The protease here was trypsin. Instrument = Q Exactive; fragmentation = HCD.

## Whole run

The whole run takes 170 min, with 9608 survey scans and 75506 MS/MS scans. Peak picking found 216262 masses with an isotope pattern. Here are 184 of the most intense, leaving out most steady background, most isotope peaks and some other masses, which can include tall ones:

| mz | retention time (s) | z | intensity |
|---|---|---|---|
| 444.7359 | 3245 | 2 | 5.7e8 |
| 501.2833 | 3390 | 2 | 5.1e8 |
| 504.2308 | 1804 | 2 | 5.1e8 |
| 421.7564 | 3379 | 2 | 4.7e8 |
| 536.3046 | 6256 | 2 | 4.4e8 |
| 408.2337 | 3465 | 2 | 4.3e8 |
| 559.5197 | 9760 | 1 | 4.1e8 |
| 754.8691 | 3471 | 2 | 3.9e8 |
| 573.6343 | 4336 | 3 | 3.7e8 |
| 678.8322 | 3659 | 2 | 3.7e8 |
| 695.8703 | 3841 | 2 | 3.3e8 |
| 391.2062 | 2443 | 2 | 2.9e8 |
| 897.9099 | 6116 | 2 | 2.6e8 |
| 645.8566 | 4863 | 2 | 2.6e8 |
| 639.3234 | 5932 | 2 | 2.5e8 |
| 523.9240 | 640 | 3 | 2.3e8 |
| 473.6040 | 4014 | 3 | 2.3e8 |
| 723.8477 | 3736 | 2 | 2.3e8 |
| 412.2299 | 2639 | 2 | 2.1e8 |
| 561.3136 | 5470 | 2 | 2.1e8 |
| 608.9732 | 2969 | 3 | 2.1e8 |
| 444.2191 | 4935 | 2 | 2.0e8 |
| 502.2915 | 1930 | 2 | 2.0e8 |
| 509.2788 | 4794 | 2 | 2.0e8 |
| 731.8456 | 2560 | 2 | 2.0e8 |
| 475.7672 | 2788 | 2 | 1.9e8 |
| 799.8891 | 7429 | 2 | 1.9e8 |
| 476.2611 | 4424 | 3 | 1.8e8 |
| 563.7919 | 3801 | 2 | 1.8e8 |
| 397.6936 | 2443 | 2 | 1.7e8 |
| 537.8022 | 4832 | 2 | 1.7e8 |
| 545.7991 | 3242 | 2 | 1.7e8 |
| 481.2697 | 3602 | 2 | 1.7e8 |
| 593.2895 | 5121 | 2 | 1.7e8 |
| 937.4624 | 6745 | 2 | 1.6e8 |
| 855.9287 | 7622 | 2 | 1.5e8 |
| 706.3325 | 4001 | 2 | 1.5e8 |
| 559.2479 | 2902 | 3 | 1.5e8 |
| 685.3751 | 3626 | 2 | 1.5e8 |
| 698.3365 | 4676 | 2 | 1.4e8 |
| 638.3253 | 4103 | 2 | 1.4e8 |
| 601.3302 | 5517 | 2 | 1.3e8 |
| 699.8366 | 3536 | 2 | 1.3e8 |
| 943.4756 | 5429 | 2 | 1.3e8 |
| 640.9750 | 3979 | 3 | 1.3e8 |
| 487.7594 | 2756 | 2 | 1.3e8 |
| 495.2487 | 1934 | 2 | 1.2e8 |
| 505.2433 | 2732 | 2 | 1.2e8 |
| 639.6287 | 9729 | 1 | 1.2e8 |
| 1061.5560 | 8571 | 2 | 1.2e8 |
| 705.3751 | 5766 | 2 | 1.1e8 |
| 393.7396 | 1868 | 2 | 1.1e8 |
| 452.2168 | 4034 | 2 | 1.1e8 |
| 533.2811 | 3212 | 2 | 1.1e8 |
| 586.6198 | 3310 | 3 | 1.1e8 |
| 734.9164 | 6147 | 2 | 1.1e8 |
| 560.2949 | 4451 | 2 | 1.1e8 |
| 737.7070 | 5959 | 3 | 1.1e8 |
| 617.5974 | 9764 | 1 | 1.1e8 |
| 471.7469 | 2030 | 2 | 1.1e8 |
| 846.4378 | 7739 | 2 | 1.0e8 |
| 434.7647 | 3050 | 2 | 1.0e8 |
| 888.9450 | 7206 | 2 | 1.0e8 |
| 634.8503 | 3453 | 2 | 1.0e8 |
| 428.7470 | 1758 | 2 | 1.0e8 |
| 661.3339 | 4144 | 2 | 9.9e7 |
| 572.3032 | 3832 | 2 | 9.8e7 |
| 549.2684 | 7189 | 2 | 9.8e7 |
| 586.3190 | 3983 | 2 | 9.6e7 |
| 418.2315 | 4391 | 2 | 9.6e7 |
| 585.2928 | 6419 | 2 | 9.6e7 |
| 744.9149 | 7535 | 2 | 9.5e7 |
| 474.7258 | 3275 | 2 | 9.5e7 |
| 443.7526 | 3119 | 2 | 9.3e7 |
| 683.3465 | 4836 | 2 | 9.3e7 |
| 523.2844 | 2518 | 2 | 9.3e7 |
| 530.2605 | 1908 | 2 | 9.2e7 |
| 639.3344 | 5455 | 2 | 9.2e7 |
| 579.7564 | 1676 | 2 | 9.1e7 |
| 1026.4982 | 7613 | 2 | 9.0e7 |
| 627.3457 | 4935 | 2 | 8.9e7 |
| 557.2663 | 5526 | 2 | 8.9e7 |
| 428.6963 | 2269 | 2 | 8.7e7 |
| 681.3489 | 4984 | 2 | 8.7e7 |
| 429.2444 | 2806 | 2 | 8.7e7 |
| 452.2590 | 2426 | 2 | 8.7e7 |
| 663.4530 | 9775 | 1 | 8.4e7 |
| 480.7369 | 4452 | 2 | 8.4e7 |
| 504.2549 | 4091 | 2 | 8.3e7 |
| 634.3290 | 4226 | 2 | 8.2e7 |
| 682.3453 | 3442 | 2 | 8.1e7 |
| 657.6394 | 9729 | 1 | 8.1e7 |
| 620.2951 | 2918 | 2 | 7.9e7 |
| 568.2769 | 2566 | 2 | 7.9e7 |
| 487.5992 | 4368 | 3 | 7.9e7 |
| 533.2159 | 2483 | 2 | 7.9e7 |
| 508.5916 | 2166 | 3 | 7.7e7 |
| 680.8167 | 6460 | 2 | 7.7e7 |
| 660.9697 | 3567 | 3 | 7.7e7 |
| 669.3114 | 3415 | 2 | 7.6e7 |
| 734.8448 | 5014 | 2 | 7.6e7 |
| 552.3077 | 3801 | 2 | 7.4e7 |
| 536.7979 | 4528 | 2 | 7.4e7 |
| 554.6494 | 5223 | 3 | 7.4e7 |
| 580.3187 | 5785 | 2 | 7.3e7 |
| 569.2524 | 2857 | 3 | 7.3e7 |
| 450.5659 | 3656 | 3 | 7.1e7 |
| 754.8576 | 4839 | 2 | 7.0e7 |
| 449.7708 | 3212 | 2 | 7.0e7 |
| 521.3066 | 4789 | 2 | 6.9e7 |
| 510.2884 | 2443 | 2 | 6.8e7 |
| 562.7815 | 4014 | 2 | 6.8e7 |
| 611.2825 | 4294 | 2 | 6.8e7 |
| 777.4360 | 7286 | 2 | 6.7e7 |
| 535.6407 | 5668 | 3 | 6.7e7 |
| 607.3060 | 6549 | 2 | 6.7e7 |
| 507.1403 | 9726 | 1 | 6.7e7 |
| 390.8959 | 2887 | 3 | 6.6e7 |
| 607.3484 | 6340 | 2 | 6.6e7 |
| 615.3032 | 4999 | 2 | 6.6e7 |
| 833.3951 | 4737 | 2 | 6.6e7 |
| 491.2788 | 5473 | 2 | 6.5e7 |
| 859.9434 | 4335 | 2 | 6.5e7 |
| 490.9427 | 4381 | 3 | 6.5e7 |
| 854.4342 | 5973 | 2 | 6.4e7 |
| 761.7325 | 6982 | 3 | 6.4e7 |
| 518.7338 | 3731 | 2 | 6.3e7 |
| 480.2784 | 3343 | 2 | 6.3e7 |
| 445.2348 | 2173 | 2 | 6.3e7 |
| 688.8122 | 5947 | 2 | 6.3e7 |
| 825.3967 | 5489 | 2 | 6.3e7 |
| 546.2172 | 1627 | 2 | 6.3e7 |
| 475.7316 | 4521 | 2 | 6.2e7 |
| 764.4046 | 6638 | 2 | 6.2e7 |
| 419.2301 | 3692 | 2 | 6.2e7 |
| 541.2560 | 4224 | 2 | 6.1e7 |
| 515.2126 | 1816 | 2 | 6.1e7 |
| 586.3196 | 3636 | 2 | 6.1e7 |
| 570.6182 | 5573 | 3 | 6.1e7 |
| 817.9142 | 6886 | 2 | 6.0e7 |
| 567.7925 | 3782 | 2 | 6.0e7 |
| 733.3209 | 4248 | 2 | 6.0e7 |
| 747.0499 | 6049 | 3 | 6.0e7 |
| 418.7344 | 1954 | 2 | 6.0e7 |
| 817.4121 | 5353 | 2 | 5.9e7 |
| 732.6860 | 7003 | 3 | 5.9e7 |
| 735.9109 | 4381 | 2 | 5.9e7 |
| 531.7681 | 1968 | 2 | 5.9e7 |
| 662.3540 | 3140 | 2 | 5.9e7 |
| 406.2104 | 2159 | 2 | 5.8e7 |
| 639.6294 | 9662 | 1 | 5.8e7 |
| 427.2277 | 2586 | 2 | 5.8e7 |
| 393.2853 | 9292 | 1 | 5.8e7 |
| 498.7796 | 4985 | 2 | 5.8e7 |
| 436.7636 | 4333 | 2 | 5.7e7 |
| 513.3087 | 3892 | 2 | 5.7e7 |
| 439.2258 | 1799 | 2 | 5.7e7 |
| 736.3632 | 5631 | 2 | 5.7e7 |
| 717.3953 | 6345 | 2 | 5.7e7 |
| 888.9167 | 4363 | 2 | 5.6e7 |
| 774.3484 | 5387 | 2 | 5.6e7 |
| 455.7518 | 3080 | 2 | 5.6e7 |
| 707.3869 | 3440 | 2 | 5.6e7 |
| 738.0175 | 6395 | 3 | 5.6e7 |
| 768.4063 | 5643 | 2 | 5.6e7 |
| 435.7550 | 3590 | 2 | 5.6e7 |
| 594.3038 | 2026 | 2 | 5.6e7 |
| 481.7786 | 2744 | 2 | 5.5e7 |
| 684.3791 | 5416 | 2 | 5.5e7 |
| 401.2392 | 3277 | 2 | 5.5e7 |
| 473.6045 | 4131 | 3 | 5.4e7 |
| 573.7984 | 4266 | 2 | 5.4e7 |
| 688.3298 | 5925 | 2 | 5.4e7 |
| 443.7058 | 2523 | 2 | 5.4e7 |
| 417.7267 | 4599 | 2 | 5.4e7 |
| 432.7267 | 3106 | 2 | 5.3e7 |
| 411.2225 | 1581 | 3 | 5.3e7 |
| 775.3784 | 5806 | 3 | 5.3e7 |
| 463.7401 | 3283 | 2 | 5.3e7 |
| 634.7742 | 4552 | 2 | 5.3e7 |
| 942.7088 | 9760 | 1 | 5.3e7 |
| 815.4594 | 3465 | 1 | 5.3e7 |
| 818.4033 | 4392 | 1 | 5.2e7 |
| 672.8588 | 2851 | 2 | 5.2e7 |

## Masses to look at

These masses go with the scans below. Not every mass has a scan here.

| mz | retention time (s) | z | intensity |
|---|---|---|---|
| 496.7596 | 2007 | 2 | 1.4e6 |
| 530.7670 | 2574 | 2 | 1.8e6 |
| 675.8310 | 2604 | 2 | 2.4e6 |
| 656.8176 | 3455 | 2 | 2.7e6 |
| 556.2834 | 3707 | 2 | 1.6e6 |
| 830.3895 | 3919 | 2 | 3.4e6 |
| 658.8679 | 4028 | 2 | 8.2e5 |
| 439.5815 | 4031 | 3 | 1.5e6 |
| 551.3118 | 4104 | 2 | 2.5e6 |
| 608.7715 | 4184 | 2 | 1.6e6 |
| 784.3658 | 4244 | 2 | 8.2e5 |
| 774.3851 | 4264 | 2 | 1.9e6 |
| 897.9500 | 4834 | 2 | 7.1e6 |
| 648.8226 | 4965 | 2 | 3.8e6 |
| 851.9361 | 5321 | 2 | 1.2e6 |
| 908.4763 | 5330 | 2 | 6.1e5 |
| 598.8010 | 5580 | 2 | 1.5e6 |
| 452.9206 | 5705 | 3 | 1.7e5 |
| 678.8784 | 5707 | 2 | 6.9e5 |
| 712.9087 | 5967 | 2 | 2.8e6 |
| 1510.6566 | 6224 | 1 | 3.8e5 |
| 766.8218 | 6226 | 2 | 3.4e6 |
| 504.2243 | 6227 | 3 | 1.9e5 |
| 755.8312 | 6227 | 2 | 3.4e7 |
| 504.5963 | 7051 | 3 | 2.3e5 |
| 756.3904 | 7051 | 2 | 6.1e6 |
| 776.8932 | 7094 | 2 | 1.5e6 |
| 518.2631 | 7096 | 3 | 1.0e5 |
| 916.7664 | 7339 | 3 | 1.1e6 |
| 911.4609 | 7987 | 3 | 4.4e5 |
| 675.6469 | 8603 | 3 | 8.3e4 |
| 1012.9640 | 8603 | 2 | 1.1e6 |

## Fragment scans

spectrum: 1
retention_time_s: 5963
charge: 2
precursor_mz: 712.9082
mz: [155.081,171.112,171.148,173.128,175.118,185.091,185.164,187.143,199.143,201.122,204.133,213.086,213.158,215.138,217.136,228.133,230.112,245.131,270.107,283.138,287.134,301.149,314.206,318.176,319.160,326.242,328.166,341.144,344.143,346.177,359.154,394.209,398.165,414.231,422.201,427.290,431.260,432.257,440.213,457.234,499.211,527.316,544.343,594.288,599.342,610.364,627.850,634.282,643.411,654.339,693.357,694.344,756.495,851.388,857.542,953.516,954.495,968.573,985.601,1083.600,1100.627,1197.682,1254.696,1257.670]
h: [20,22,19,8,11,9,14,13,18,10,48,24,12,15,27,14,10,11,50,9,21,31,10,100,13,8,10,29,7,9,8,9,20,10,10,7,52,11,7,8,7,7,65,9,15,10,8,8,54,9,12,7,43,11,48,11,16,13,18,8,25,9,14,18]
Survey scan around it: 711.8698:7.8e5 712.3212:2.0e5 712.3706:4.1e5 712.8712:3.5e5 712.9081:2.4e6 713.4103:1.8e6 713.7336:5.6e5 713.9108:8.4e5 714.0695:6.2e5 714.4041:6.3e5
Putative peptide: GLGPDQTLVLINGK (99%)
Peak assignments:
155.081  GP internal
171.112  b2
185.091  PD-CO internal
185.164  LV-CO internal
187.143  TL-CO internal
204.133  y2
213.086  PD internal
213.158  LV internal
215.138  TL internal
228.133  b3
230.112  QT internal
270.107  GPD internal
301.149  y3-NH3
314.206  TLV internal
318.176  y3
326.242  LVL internal
341.144  PDQ internal
398.165  GPDQ internal
414.231  y4-NH3
422.201  b5-H2O
427.290  TLVL internal
431.260  y4
440.213  b5
527.316  y5-NH3
544.343  y5
599.342  y11(2+)
627.850  y12(2+)
643.411  y6
654.339  PDQTLV internal
756.495  y7
857.542  y8
968.573  y9-NH3
985.601  y9
1083.600  y10-NH3
1100.627  y10
1197.682  y11
1254.696  y12

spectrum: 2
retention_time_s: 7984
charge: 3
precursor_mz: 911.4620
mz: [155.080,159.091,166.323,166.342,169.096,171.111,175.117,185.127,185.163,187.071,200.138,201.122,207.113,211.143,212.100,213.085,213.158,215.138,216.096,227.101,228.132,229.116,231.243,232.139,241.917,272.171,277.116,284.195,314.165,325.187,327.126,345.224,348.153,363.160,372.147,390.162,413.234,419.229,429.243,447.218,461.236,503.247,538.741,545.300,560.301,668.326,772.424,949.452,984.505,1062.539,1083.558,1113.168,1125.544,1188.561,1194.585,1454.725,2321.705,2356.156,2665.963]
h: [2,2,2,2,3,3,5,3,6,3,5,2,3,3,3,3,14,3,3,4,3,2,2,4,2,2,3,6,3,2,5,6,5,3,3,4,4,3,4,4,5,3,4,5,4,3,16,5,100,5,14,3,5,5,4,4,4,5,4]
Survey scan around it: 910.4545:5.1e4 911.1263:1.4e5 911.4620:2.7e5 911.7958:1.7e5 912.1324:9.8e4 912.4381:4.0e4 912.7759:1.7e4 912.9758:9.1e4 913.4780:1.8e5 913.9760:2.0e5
Putative peptide: VLAEFPEYLSQDQQVPDNLAELGR with an M+1 precursor (98%)
Peak assignments:
171.111  LG internal
175.117  y1
185.127  LA internal
185.163  a2
200.138  QV-CO internal
201.122  LS internal
213.085  PD internal
213.158  b2
216.096  SQ internal
227.101  PE internal
228.132  QV internal
232.139  y2
277.116  EF internal
284.195  b3
327.126  PDN internal
345.224  y3
348.153  AEF internal
372.147  QDQ internal
390.162  PEY internal
413.234  b4
461.236  LAEF internal
503.247  PEYL internal
545.300  y5
560.301  b5
772.424  y7
949.452  b8
984.505  y9
1062.539  b9
1083.558  y10
1194.585  y11-NH3
1454.725  y13

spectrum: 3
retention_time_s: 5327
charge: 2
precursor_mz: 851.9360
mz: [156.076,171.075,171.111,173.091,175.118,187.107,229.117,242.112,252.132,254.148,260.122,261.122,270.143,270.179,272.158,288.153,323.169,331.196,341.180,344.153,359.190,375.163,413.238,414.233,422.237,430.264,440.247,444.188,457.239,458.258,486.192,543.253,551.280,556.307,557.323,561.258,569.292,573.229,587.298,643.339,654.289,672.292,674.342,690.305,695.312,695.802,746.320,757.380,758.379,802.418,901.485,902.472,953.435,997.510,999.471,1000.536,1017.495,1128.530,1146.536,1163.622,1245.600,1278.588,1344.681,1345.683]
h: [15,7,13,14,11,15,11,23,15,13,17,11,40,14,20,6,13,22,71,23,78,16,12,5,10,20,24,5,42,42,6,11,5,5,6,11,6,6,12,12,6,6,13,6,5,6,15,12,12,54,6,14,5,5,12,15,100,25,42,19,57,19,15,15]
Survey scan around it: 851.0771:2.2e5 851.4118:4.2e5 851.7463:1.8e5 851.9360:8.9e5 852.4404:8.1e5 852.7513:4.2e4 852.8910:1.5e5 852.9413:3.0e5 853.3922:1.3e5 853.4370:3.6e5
Putative peptide: VSTAVVEPYNSVLSTH (99%)
Peak assignments:
156.076  y1
171.111  AV internal
173.091  TA internal
187.107  b2
229.117  VE internal
242.112  STA-H2O internal
254.148  TAV-H2O internal
260.122  STA internal
261.122  PY internal
270.143  b3-H2O
270.179  AVV internal
272.158  TAV internal
288.153  b3
331.196  a4
341.180  b4-H2O
344.153  y3
359.190  b4
375.163  PYN internal
414.233  NSVL internal
430.264  a5
440.247  b5-H2O
457.239  y4
458.258  b5
556.307  y5
557.323  b6
643.339  y6
757.380  y7
1017.495  y9
1128.530  y10-H2O
1146.536  y10
1245.600  y11
1344.681  y12
1345.683  y12 M+1

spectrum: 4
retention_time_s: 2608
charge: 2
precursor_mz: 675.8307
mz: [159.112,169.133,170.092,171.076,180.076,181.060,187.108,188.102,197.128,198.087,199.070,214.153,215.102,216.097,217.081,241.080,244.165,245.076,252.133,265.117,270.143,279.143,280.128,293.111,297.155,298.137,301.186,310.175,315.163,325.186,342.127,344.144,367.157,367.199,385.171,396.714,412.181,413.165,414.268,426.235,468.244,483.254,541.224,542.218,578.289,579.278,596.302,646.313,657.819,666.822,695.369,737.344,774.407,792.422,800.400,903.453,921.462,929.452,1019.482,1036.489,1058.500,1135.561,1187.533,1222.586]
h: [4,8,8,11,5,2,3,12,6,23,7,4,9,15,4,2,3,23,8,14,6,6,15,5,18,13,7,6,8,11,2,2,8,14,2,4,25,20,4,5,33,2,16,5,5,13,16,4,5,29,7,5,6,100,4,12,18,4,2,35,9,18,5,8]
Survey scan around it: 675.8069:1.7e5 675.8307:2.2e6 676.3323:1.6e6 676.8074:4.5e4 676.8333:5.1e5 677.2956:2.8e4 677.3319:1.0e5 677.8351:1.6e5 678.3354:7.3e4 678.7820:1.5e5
Putative peptide: QSVDEPVQTGYK (99%)
Peak assignments:
159.112  SV-CO internal
169.133  PV-CO internal
187.108  SV internal
188.102  a2
197.128  PV internal
198.087  b2-H2O
199.070  b2-NH3
215.102  VD internal
216.097  b2
217.081  DE-CO internal
245.076  DE internal
297.155  b3-H2O
298.137  b3-NH3
310.175  y2
315.163  b3
325.186  PVQ internal
342.127  DEP internal
344.144  VDE internal
367.199  y3
396.714  y7(2+)
412.181  b4-H2O
413.165  b4-NH3
426.235  PVQT internal
468.244  y4
483.254  PVQTG internal
541.224  b5-H2O
578.289  y5-H2O
579.278  y5-NH3
596.302  y5
646.313  PVQTGY internal
666.822  prec-H2O(2+)
695.369  y6
737.344  b7-H2O
774.407  y7-H2O
792.422  y7
903.453  y8-H2O
921.462  y8
1036.489  y9
1135.561  y10
1222.586  y11

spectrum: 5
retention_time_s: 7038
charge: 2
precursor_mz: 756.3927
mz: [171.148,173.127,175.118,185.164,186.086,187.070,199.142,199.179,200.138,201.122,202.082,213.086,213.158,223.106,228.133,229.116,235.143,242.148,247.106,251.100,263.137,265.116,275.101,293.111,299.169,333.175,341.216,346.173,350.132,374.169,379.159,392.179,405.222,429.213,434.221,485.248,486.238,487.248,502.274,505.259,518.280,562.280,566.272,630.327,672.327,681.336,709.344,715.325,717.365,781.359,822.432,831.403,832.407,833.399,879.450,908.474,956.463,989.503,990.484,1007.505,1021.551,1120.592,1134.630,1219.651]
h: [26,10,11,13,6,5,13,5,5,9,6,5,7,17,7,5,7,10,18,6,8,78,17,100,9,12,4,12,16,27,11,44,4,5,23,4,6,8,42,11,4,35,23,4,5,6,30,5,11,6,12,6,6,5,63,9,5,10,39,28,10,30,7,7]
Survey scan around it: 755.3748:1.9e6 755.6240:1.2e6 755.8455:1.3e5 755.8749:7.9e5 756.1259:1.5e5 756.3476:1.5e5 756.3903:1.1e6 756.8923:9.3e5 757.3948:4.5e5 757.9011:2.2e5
Putative peptide: EYVIQGLFGATGEK (99%)
Peak assignments:
185.164  VI-CO internal
186.086  QG internal
187.070  GE internal
213.158  VI internal
235.143  YV-CO internal
242.148  IQ internal
263.137  YV internal
265.116  a2
275.101  b2-H2O
293.111  b2
299.169  IQG internal
333.175  y3
341.216  VIQ internal
346.173  y7-H2O(2+)
374.169  b3-H2O
392.179  b3
434.221  y4
487.248  b4-H2O
505.259  b4
562.280  y6
672.327  b6-H2O
709.344  y7
822.432  y8
879.450  y9
989.503  b9-H2O
990.484  b9-NH3
1007.505  b9
1120.592  y11
1219.651  y12

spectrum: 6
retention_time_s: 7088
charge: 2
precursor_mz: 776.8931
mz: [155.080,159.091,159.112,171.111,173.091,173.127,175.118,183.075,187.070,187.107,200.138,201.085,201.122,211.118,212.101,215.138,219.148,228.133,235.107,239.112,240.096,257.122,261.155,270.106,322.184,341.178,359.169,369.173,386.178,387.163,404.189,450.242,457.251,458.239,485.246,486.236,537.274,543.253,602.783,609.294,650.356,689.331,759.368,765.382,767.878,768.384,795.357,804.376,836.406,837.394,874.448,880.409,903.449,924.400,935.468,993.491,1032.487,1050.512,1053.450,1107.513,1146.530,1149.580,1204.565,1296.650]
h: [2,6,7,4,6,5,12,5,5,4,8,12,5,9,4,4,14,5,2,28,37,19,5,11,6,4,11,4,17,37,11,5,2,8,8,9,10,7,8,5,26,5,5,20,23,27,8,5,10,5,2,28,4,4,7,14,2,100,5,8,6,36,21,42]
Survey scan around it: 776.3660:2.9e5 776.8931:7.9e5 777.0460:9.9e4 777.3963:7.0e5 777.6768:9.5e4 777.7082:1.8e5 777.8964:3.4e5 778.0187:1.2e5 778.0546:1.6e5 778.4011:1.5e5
Putative peptide: QQFVGLDDLSQFR (99%)
Peak assignments:
171.111  GL internal
173.127  LS-CO internal
175.118  y1
201.122  LS internal
239.112  b2-H2O
240.096  b2-NH3
257.122  b2
322.184  y2
386.178  b3-H2O
387.163  b3-NH3
404.189  b3
450.242  y3
485.246  b4-H2O
486.236  b4-NH3
537.274  y4
543.253  b5-NH3
650.356  y5
765.382  y6
767.878  prec-H2O(2+)
768.384  prec-H2O(2+) M+1
880.409  y7
993.491  y8
1050.512  y9
1149.580  y10
1296.650  y11

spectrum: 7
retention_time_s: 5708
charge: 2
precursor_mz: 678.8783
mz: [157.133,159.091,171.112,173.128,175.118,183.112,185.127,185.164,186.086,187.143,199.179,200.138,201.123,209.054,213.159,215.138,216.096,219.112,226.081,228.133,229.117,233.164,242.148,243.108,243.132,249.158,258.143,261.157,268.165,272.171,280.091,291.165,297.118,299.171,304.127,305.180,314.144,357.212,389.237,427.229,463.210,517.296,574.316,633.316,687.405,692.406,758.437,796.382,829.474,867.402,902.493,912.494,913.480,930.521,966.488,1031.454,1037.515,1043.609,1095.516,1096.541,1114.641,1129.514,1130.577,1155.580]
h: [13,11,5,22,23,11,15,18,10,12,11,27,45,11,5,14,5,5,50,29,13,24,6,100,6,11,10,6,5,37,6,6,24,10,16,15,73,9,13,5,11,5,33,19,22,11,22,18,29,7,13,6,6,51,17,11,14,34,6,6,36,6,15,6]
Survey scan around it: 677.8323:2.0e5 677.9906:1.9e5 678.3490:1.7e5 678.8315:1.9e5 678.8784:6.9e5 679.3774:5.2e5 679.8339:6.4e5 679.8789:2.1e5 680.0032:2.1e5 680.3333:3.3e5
Putative peptide: NQALTAALGQIEK (99%)
Peak assignments:
157.133  AL-CO internal
171.112  LG internal
185.127  AL internal
186.086  GQ internal
187.143  LT-CO internal
215.138  LT internal
226.081  b2-NH3
242.148  QI internal
243.108  b2
243.132  IE internal
258.143  y2-H2O
297.118  b3-NH3
299.171  LGQ internal
314.144  b3
357.212  ALTA internal
389.237  y3
427.229  b4
517.296  y4
574.316  y5
687.405  y6
758.437  y7
829.474  y8
930.521  y9
1043.609  y10
1114.641  y11

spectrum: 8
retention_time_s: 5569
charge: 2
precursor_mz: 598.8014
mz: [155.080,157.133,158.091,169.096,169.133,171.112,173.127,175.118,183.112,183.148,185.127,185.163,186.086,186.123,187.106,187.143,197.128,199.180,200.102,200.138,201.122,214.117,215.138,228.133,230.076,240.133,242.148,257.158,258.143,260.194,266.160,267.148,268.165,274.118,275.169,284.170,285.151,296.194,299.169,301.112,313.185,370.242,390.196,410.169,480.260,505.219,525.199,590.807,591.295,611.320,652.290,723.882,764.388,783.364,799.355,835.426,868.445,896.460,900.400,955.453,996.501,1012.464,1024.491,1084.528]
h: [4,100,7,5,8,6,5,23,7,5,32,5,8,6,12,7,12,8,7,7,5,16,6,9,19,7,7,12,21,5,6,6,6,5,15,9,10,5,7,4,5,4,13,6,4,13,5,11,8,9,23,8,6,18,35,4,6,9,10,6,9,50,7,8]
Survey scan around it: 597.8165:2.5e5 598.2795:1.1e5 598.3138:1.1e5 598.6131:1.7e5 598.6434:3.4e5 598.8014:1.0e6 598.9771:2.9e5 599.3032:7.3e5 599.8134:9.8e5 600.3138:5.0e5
Putative peptide: AIGGVFFDDQK (99%)
Peak assignments:
157.133  a2
171.112  IG internal
185.127  b2
214.117  GGV internal
228.133  IGG internal
242.148  b3
257.158  y2-H2O
258.143  y2-NH3
275.169  y2
299.169  b4
390.196  y3
410.169  FFD internal
505.219  y4
652.290  y5
799.355  y6
955.453  y8
1012.464  y9

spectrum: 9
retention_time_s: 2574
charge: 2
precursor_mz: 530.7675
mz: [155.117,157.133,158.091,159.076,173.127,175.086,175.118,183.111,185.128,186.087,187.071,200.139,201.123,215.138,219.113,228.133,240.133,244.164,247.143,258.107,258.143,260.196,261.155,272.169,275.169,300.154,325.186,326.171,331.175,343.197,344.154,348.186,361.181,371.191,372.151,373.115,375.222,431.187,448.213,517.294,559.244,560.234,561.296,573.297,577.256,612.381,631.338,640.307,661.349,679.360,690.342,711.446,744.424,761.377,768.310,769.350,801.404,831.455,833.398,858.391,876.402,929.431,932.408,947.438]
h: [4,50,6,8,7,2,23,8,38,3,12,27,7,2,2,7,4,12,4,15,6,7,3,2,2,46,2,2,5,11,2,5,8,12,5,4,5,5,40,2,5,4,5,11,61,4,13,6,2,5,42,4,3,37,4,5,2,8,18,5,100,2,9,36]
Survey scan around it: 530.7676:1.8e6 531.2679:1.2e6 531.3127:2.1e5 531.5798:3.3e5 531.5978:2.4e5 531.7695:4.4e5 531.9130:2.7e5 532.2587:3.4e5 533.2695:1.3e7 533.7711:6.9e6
Putative peptide: LADALESGER (99%)
Peak assignments:
157.133  a2
158.091  y1-NH3
159.076  AD-CO internal
175.118  y1
185.128  b2
187.071  AD internal
258.107  ADA internal
300.154  b3
343.197  a4
344.154  y3-NH3
361.181  y3
371.191  b4
431.187  y4-NH3
448.213  y4
559.244  y5-H2O
560.234  y5-NH3
577.256  y5
690.342  y6
761.377  y7
858.391  y8-H2O
876.402  y8
929.431  y9-H2O
947.438  y9

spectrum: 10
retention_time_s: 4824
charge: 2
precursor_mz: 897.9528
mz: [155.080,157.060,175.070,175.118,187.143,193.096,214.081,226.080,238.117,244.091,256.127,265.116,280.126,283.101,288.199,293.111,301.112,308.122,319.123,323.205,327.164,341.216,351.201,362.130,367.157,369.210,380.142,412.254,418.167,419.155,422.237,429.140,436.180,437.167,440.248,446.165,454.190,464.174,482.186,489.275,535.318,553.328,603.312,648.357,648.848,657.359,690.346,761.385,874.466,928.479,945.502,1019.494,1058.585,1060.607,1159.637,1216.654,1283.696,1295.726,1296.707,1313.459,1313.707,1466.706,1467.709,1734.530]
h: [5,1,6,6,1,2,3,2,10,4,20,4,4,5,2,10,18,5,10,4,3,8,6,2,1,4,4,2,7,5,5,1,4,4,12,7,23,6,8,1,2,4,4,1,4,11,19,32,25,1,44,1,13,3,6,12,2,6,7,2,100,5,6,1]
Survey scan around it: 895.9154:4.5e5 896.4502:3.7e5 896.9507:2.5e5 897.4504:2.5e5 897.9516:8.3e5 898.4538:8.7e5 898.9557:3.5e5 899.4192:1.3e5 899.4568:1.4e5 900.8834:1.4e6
Putative peptide: SSSGYPGTIALASNNSIR (99%)
Peak assignments:
155.080  PG internal
157.060  b2-H2O
175.070  b2
175.118  y1
238.117  PGT-H2O internal
244.091  b3-H2O
256.127  PGT internal
288.199  y2
301.112  b4-H2O
308.122  SGY internal
319.123  b4
369.210  PGTI internal
440.248  PGTIA internal
454.190  a5
464.174  b5-H2O
482.186  b5
489.275  y4
553.328  PGTIAL internal
603.312  y5
648.357  y13-H2O(2+)
648.848  y13-NH3(2+)
657.359  y13(2+)
690.346  y6
761.385  y7
874.466  y8
928.479  y9-NH3
945.502  y9
1058.585  y10
1159.637  y11
1216.654  y12
1313.707  y13

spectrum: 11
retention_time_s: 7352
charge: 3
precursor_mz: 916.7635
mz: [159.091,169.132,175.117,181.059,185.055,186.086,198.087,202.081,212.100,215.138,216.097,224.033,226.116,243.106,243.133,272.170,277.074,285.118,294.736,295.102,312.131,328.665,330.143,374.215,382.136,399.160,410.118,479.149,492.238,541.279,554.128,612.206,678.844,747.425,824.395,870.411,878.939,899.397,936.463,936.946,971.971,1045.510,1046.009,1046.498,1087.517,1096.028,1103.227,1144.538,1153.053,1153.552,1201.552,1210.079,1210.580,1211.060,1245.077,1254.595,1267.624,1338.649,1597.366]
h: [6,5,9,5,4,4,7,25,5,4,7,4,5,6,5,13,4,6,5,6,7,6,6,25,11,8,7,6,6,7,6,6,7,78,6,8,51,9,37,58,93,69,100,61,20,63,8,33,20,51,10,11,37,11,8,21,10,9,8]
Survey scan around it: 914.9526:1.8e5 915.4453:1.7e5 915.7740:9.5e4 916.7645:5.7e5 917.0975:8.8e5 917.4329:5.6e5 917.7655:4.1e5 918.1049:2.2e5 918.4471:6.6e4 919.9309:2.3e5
Putative peptide: GANSNNTFADNSSIAGFFADGVYRPR (90%)
Peak assignments:
175.117  y1
186.086  AN internal
198.087  NT-H2O internal
202.081  NS internal
216.097  NT internal
243.106  b3
272.170  y2
312.131  b4-H2O
330.143  b4
374.215  y6(2+)
747.425  y6
870.411  y16-NH3(2+)
878.939  y16(2+)
936.463  y17(2+)
971.971  y18(2+)
1045.510  y19(2+)
1046.009  y19(2+) M+1
1087.517  y20-NH3(2+)
1096.028  y20(2+)
1144.538  y21-NH3(2+)
1153.053  y21(2+)
1153.552  y21(2+) M+1
1201.552  y22-NH3(2+)
1210.079  y22(2+)
1210.580  y10-NH3
1245.077  y23-NH3(2+)
1267.624  y11-NH3
1338.649  y12-NH3

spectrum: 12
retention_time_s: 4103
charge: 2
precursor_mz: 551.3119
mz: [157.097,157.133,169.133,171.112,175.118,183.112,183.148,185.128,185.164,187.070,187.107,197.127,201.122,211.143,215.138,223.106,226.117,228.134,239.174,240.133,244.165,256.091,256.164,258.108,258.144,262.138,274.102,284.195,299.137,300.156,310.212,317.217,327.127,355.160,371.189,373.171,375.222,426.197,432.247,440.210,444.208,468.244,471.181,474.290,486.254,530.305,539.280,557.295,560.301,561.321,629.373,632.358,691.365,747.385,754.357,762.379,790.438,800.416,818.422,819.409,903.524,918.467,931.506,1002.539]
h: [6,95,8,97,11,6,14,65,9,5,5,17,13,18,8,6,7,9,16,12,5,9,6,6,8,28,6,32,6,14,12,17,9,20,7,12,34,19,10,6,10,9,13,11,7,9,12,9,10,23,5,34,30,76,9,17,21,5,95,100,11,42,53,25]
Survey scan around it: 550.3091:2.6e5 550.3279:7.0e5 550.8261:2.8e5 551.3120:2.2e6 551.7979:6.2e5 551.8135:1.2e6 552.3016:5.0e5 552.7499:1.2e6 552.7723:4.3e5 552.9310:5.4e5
Putative peptide: VALADASVIDK (99%)
Peak assignments:
171.112  b2
240.133  ASV-H2O internal
256.091  DAS-H2O internal
256.164  ALA internal
258.108  ADA internal
258.144  ASV internal
262.138  y2
274.102  DAS internal
284.195  b3
300.156  LAD internal
371.189  ALAD internal
373.171  DASV internal
375.222  y3
474.290  y4
561.321  y5
632.358  y6
747.385  y7
800.416  y8-H2O
818.422  y8
931.506  y9
1002.539  y10

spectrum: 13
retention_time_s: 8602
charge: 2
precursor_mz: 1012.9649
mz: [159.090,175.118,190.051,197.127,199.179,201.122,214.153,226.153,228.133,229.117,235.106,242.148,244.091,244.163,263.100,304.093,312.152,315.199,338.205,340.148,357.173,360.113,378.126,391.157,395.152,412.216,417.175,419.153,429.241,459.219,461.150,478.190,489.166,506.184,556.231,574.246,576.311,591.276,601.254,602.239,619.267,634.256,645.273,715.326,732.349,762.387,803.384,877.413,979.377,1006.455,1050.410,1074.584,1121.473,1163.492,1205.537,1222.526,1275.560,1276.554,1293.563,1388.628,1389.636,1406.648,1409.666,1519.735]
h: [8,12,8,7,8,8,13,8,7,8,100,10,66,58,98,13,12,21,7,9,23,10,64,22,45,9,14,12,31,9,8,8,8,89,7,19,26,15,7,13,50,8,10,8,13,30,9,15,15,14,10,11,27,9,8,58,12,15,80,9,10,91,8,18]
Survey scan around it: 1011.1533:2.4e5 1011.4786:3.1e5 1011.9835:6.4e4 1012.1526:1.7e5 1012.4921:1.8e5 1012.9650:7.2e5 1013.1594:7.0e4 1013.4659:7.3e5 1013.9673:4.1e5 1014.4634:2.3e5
Putative peptide: DFDQILATDEDWFNAPK (99%)
Peak assignments:
159.090  imm(W)
214.153  QI-CO internal
226.153  y2-H2O
235.106  a2
242.148  QI internal
244.091  DQ internal
244.163  y2
263.100  b2
315.199  y3
357.173  DQI internal
360.113  b3-H2O
378.126  b3
391.157  FDQ internal
412.216  y4-NH3
429.241  y4
461.150  TDED internal
478.190  a4
506.184  b4
576.311  y5
591.276  a5
601.254  b5-H2O
602.239  b5-NH3
619.267  b5
715.326  b6-NH3
732.349  b6
762.387  y6
803.384  b7
877.413  y7
1006.455  y8
1121.473  y9
1222.526  y10
1275.560  y11-H2O
1276.554  y11-H2O M+1
1293.563  y11
1388.628  y12-H2O
1389.636  y12-H2O M+1
1406.648  y12
1519.735  y13

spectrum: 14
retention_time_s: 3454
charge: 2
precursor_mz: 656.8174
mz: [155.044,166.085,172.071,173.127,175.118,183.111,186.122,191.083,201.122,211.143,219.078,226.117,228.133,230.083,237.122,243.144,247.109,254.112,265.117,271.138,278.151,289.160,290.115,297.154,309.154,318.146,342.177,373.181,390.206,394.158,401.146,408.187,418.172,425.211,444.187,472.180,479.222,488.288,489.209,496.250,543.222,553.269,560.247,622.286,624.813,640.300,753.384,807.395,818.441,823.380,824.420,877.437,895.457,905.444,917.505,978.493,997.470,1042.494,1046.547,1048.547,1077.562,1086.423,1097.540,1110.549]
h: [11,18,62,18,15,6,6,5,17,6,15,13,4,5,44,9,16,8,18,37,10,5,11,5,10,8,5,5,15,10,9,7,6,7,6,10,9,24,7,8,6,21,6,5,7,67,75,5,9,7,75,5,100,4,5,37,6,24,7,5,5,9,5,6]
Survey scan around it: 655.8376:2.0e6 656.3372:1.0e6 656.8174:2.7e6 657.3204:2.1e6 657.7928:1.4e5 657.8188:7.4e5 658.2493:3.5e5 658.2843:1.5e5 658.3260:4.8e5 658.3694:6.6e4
Putative peptide: GNVM(ox)AALSYTNR (99%)
Peak assignments:
155.044  b2-NH3
172.071  b2
173.127  LS-CO internal
175.118  y1
183.111  LS-H2O internal
191.083  M(ox)A-CO internal
201.122  LS internal
219.078  M(ox)A internal
237.122  YT-CO internal
243.144  a3
247.109  VM(ox) internal
254.112  b3-NH3
265.117  YT internal
271.138  b3
289.160  y2
290.115  M(ox)AA internal
318.146  VM(ox)A internal
373.181  y3-NH3
390.206  y3
401.146  b4-NH3
418.172  b4
425.211  b5-CH4SO
472.180  b5-NH3
489.209  b5
496.250  b6-CH4SO
543.222  b6-NH3
553.269  y4
560.247  b6
622.286  y5-H2O
624.813  prec-CH4SO(2+)
640.300  y5
753.384  y6
807.395  y7-NH3
824.420  y7
895.457  y8
978.493  y9-CH4SO
1042.494  y9
1077.562  y10-CH4SO

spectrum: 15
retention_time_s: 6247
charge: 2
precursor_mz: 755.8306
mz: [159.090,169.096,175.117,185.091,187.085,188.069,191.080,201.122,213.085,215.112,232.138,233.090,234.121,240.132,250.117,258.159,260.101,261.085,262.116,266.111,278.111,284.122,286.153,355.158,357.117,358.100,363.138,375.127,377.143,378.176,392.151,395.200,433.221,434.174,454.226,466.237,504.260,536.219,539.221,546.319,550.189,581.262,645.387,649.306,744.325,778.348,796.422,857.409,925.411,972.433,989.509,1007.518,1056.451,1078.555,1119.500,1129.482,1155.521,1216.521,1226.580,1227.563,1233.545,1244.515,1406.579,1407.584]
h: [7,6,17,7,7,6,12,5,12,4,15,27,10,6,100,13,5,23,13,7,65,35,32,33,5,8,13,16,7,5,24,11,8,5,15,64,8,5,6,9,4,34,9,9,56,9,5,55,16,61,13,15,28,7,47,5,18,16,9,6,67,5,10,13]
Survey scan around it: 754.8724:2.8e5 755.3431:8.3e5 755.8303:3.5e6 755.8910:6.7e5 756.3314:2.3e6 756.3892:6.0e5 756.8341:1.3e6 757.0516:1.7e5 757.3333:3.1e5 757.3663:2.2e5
Putative peptide: NYNFDLYDAYGR (99%)
Peak assignments:
175.117  y1
215.112  y2-NH3
232.138  y2
234.121  NF-CO internal
250.117  a2
260.101  b2-H2O
261.085  b2-NH3
262.116  NF internal
278.111  b2
375.127  b3-NH3
377.143  NFD internal
378.176  y3-NH3
392.151  b3
395.200  y3
466.237  y4
539.221  b4
581.262  y5
744.325  y6
857.409  y7
972.433  y8
1119.500  y9
1216.521  y10-NH3
1233.545  y10

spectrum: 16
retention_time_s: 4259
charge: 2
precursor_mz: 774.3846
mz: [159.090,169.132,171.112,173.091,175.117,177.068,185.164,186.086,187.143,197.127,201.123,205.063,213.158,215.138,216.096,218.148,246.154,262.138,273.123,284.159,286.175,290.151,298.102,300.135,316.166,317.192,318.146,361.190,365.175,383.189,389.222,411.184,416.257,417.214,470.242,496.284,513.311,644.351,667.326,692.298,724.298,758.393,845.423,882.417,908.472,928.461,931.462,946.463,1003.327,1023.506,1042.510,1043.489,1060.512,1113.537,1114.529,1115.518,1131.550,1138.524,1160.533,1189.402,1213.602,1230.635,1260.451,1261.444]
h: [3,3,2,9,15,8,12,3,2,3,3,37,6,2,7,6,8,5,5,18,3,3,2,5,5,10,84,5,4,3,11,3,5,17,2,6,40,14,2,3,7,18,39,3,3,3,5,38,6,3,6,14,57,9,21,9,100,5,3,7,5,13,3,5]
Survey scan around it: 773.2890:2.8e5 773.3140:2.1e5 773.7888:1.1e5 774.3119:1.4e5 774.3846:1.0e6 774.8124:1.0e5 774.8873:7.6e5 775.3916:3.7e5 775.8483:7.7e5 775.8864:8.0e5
Putative peptide: TCLVANTSNMPVAAR (99%)
Peak assignments:
169.132  PV-CO internal
171.112  VA internal
175.117  y1
177.068  a2
185.164  LV-CO internal
186.086  AN internal
197.127  PV internal
205.063  b2
213.158  LV internal
216.096  NT internal
246.154  y2
290.151  a3
300.135  b3-H2O
316.166  CLV internal
317.192  y3
318.146  b3
416.257  y4
417.214  b4
470.242  b5-H2O
496.284  y5-NH3
513.311  y5
644.351  y6
758.393  y7
845.423  y8
928.461  y9-H2O
946.463  y9
1042.510  y10-H2O
1043.489  y10-NH3
1060.512  y10
1113.537  y11-H2O
1114.529  y11-NH3
1131.550  y11
1213.602  y12-NH3

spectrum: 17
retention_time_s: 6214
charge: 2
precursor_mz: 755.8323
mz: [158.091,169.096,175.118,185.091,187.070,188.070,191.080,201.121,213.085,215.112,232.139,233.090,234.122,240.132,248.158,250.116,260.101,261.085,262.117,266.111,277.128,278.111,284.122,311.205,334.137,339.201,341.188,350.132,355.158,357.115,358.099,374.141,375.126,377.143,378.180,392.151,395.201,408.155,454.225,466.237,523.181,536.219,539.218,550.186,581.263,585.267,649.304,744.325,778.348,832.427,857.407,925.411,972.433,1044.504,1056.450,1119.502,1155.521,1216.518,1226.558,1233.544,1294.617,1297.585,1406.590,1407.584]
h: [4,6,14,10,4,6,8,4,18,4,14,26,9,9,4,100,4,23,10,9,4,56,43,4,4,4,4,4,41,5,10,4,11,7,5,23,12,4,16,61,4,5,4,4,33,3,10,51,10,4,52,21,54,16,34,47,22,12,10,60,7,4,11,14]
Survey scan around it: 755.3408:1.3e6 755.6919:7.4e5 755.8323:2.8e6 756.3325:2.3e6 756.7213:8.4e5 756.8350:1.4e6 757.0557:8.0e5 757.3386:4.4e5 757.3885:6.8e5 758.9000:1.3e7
Same precursor as scan 15. Shared peaks include that scan's y3, y4, y5, y6, y7, y8, y9 and y10.
Putative peptide: NYNFDLYDAYGR (99%)
Peak assignments:
158.091  y1-NH3
175.118  y1
187.070  DA internal
215.112  y2-NH3
232.139  y2
234.122  NF-CO internal
250.116  a2
260.101  b2-H2O
261.085  b2-NH3
262.117  NF internal
278.111  b2
350.132  YDA internal
374.141  b3-H2O
375.126  b3-NH3
377.143  NFD internal
392.151  b3
395.201  y3
466.237  y4
539.218  b4
581.263  y5
744.325  y6
857.407  y7
972.433  y8
1119.502  y9
1216.518  y10-NH3
1233.544  y10
Probably co-isolated: DPAAVM(ox)FEINAC(cam)R, 2+, precursor 755.34. Ions: b2 213.085, b3 284.122, b4 355.158, b5 454.225, y8 1056.450, y9 1155.521, y10 1226.558, y11 1297.585

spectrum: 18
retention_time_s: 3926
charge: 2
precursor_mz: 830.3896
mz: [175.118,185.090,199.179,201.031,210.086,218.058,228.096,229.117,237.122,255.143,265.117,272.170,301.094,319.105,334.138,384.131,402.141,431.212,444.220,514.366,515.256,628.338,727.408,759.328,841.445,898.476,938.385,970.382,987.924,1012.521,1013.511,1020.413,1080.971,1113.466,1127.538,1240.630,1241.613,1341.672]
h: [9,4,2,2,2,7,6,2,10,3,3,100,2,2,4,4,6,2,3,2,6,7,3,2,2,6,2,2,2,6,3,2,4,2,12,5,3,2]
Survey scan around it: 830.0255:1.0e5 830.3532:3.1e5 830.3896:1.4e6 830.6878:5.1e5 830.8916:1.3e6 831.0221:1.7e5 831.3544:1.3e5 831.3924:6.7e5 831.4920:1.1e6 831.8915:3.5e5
Putative peptide: GC(cam)TTLDNGNVLAGDPR (99%)
Peak assignments:
175.118  y1
218.058  b2
229.117  LD internal
255.143  y2-NH3
272.170  y2
301.094  b3-H2O
319.105  b3
402.141  b4-H2O
431.212  TTLD internal
444.220  y4
515.256  y5
628.338  y6
727.408  y7
841.445  y8
898.476  y9
1012.521  y10
1127.538  y11
1240.630  y12
1341.672  y13

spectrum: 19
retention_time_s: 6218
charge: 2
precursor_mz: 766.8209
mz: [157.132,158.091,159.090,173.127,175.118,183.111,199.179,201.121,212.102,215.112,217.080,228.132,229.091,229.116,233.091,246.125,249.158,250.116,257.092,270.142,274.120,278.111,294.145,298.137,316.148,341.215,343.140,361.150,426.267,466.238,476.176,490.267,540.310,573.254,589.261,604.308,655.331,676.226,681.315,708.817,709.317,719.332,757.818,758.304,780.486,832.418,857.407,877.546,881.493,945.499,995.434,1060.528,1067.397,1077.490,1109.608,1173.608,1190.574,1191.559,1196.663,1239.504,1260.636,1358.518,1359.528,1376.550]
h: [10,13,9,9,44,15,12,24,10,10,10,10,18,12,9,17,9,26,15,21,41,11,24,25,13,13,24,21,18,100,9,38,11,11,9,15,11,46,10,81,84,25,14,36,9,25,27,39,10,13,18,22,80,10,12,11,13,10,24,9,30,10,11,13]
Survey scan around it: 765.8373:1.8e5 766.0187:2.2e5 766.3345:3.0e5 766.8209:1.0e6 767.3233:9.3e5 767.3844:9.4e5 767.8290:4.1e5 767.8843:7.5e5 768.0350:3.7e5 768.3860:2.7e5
Putative peptide: unassigned

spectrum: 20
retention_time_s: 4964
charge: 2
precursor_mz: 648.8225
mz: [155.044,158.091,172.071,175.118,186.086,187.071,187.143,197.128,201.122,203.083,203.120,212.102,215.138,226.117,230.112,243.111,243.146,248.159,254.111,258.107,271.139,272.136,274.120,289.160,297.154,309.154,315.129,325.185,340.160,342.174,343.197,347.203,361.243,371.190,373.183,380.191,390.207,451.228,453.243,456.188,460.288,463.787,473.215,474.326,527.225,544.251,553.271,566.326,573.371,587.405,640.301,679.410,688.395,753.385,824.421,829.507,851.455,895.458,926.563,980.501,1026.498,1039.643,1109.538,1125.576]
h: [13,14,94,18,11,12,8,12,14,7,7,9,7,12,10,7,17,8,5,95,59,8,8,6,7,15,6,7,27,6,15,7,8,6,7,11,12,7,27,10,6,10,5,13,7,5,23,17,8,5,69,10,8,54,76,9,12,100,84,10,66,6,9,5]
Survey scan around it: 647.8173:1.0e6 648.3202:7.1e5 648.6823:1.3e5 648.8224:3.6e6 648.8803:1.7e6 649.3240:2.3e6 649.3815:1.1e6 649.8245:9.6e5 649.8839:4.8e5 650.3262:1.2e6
Relative to scan 14, this peptide measures about 15.99 Da lighter. The peaks in common include that scan's y1, y2, y3, y4, y5, y6, y7 and y8. Shifted by that mass: scan 14's b5 to 473.215, b6 to 544.251, y9 to 1026.498.
Putative peptide: GNVMAALSYTNR (99%)
Peak assignments:
155.044  b2-NH3
158.091  y1-NH3
172.071  b2
175.118  y1
201.122  LS internal
203.083  MA internal
243.146  a3
254.111  b3-NH3
271.139  b3
272.136  y2-NH3
274.120  MAA internal
289.160  y2
343.197  AALS internal
373.183  y3-NH3
390.207  y3
456.188  b5-NH3
473.215  b5
527.225  b6-NH3
544.251  b6
553.271  y4
640.301  y5
753.385  y6
824.421  y7
895.458  y8
1026.498  y9
1125.576  y10

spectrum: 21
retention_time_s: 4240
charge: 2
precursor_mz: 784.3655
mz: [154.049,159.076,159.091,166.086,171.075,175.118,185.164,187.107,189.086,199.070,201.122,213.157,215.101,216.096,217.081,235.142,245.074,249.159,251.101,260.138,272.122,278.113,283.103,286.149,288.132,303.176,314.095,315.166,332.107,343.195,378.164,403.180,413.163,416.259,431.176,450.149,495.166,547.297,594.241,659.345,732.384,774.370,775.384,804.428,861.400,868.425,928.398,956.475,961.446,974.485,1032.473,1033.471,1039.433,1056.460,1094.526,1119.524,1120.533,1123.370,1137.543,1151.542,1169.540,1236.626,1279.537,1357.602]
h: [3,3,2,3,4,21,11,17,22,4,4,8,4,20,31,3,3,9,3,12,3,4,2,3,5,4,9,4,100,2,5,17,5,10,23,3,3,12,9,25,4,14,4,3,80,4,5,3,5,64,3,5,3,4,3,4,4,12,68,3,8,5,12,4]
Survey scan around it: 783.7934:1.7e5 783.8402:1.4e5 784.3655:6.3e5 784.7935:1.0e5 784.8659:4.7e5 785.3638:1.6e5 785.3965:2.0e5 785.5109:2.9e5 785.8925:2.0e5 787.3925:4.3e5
Putative peptide: SEDVYISDNELQR (99%)
Peak assignments:
175.118  y1
187.107  DV-CO internal
189.086  a2
199.070  b2-H2O
201.122  IS internal
215.101  DV internal
217.081  b2
245.074  ED internal
286.149  y2-NH3
303.176  y2
314.095  b3-H2O
332.107  b3
378.164  DVY internal
403.180  a4
413.163  b4-H2O
416.259  y3
431.176  b4
594.241  b5
659.345  y5
774.370  y6
861.400  y7
956.475  y8-H2O
974.485  y8
1120.533  y9-NH3
1137.543  y9
1236.626  y10

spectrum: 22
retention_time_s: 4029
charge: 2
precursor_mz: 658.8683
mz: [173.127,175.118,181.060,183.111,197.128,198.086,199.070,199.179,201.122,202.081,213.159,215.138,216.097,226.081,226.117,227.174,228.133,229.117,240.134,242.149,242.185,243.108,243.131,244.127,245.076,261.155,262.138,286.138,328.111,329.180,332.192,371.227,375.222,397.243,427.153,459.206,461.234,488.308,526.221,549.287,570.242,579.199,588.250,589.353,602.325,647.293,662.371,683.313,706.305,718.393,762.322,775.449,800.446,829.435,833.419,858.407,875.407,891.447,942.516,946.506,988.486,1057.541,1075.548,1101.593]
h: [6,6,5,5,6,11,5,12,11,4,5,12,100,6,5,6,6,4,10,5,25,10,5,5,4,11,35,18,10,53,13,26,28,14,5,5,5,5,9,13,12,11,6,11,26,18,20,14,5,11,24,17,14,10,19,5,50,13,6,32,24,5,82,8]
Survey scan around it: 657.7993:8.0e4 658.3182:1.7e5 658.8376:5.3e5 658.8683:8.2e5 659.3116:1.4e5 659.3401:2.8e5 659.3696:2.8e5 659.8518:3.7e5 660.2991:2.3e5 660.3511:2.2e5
Putative peptide: IKELDETIIDK (99%)
Peak assignments:
242.185  b2
244.127  y2-H2O
262.138  y2
371.227  b3
375.222  y3
459.206  LDET internal
488.308  y4
589.353  y5
602.325  y10(2+)
718.393  y6
833.419  y7
942.516  b8
946.506  y8
1057.541  y9-H2O
1075.548  y9

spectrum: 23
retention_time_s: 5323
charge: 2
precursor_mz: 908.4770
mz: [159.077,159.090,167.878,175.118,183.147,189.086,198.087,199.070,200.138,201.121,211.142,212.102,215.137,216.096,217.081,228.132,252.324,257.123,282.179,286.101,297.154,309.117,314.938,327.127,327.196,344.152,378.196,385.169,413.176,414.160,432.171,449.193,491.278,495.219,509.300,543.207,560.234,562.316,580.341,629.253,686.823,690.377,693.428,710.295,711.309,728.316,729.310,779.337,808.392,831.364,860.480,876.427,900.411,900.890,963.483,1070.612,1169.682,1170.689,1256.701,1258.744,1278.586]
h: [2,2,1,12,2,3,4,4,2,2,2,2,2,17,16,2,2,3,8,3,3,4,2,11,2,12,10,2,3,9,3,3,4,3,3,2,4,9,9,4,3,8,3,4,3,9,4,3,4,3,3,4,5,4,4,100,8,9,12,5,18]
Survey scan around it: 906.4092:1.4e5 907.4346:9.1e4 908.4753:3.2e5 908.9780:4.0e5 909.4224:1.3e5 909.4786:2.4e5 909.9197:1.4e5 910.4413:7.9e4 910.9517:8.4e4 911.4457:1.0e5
Putative peptide: SESQQSVPLAVQAISGSK (99%)
Peak assignments:
183.147  PL-CO internal
189.086  a2
198.087  SQ-H2O internal
199.070  b2-H2O
200.138  VQ-CO internal
201.121  IS internal
211.142  PL internal
216.096  SQ internal
217.081  b2
228.132  VQ internal
257.123  QQ internal
282.179  PLA internal
286.101  b3-H2O
344.152  SQQ internal
378.196  y4
414.160  b4-H2O
432.171  b4
491.278  y5
543.207  b5-NH3
560.234  b5
562.316  y6
580.341  PLAVQA internal
629.253  b6-H2O
690.377  y7
728.316  b7-H2O
860.480  y9
1070.612  y11
1169.682  y12
1170.689  y12 M+1

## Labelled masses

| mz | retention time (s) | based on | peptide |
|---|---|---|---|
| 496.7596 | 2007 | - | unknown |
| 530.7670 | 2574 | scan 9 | LADALESGER |
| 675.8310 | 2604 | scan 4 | QSVDEPVQTGYK |
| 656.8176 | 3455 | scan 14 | GNVM(ox)AALSYTNR |
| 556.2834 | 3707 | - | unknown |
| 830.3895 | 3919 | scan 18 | GC(cam)TTLDNGNVLAGDPR |
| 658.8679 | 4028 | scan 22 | IKELDETIIDK |
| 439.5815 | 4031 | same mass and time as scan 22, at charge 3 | IKELDETIIDK |
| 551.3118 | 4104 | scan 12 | VALADASVIDK |
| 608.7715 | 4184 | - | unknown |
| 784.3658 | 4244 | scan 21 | SEDVYISDNELQR |
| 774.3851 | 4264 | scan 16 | TCLVANTSNMPVAAR |
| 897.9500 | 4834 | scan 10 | SSSGYPGTIALASNNSIR |
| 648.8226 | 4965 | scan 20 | GNVMAALSYTNR |
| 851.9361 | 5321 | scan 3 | VSTAVVEPYNSVLSTH |
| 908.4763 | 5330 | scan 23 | SESQQSVPLAVQAISGSK |
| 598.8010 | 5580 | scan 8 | AIGGVFFDDQK |
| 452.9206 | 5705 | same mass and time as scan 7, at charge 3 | NQALTAALGQIEK |
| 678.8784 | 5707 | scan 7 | NQALTAALGQIEK |
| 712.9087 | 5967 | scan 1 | GLGPDQTLVLINGK |
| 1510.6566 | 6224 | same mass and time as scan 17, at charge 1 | NYNFDLYDAYGR |
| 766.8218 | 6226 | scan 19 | unknown |
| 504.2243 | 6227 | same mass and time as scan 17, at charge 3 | NYNFDLYDAYGR |
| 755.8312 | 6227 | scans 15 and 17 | NYNFDLYDAYGR |
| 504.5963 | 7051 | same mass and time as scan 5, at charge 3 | EYVIQGLFGATGEK |
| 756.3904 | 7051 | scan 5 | EYVIQGLFGATGEK |
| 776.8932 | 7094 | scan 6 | QQFVGLDDLSQFR |
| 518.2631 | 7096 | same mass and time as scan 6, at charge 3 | QQFVGLDDLSQFR |
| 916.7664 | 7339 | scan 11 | GANSNNTFADNSSIAGFFADGVYRPR |
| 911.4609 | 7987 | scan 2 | VLAEFPEYLSQDQQVPDNLAELGR with an M+1 precursor |
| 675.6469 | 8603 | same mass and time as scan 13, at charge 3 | DFDQILATDEDWFNAPK |
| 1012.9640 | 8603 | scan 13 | DFDQILATDEDWFNAPK |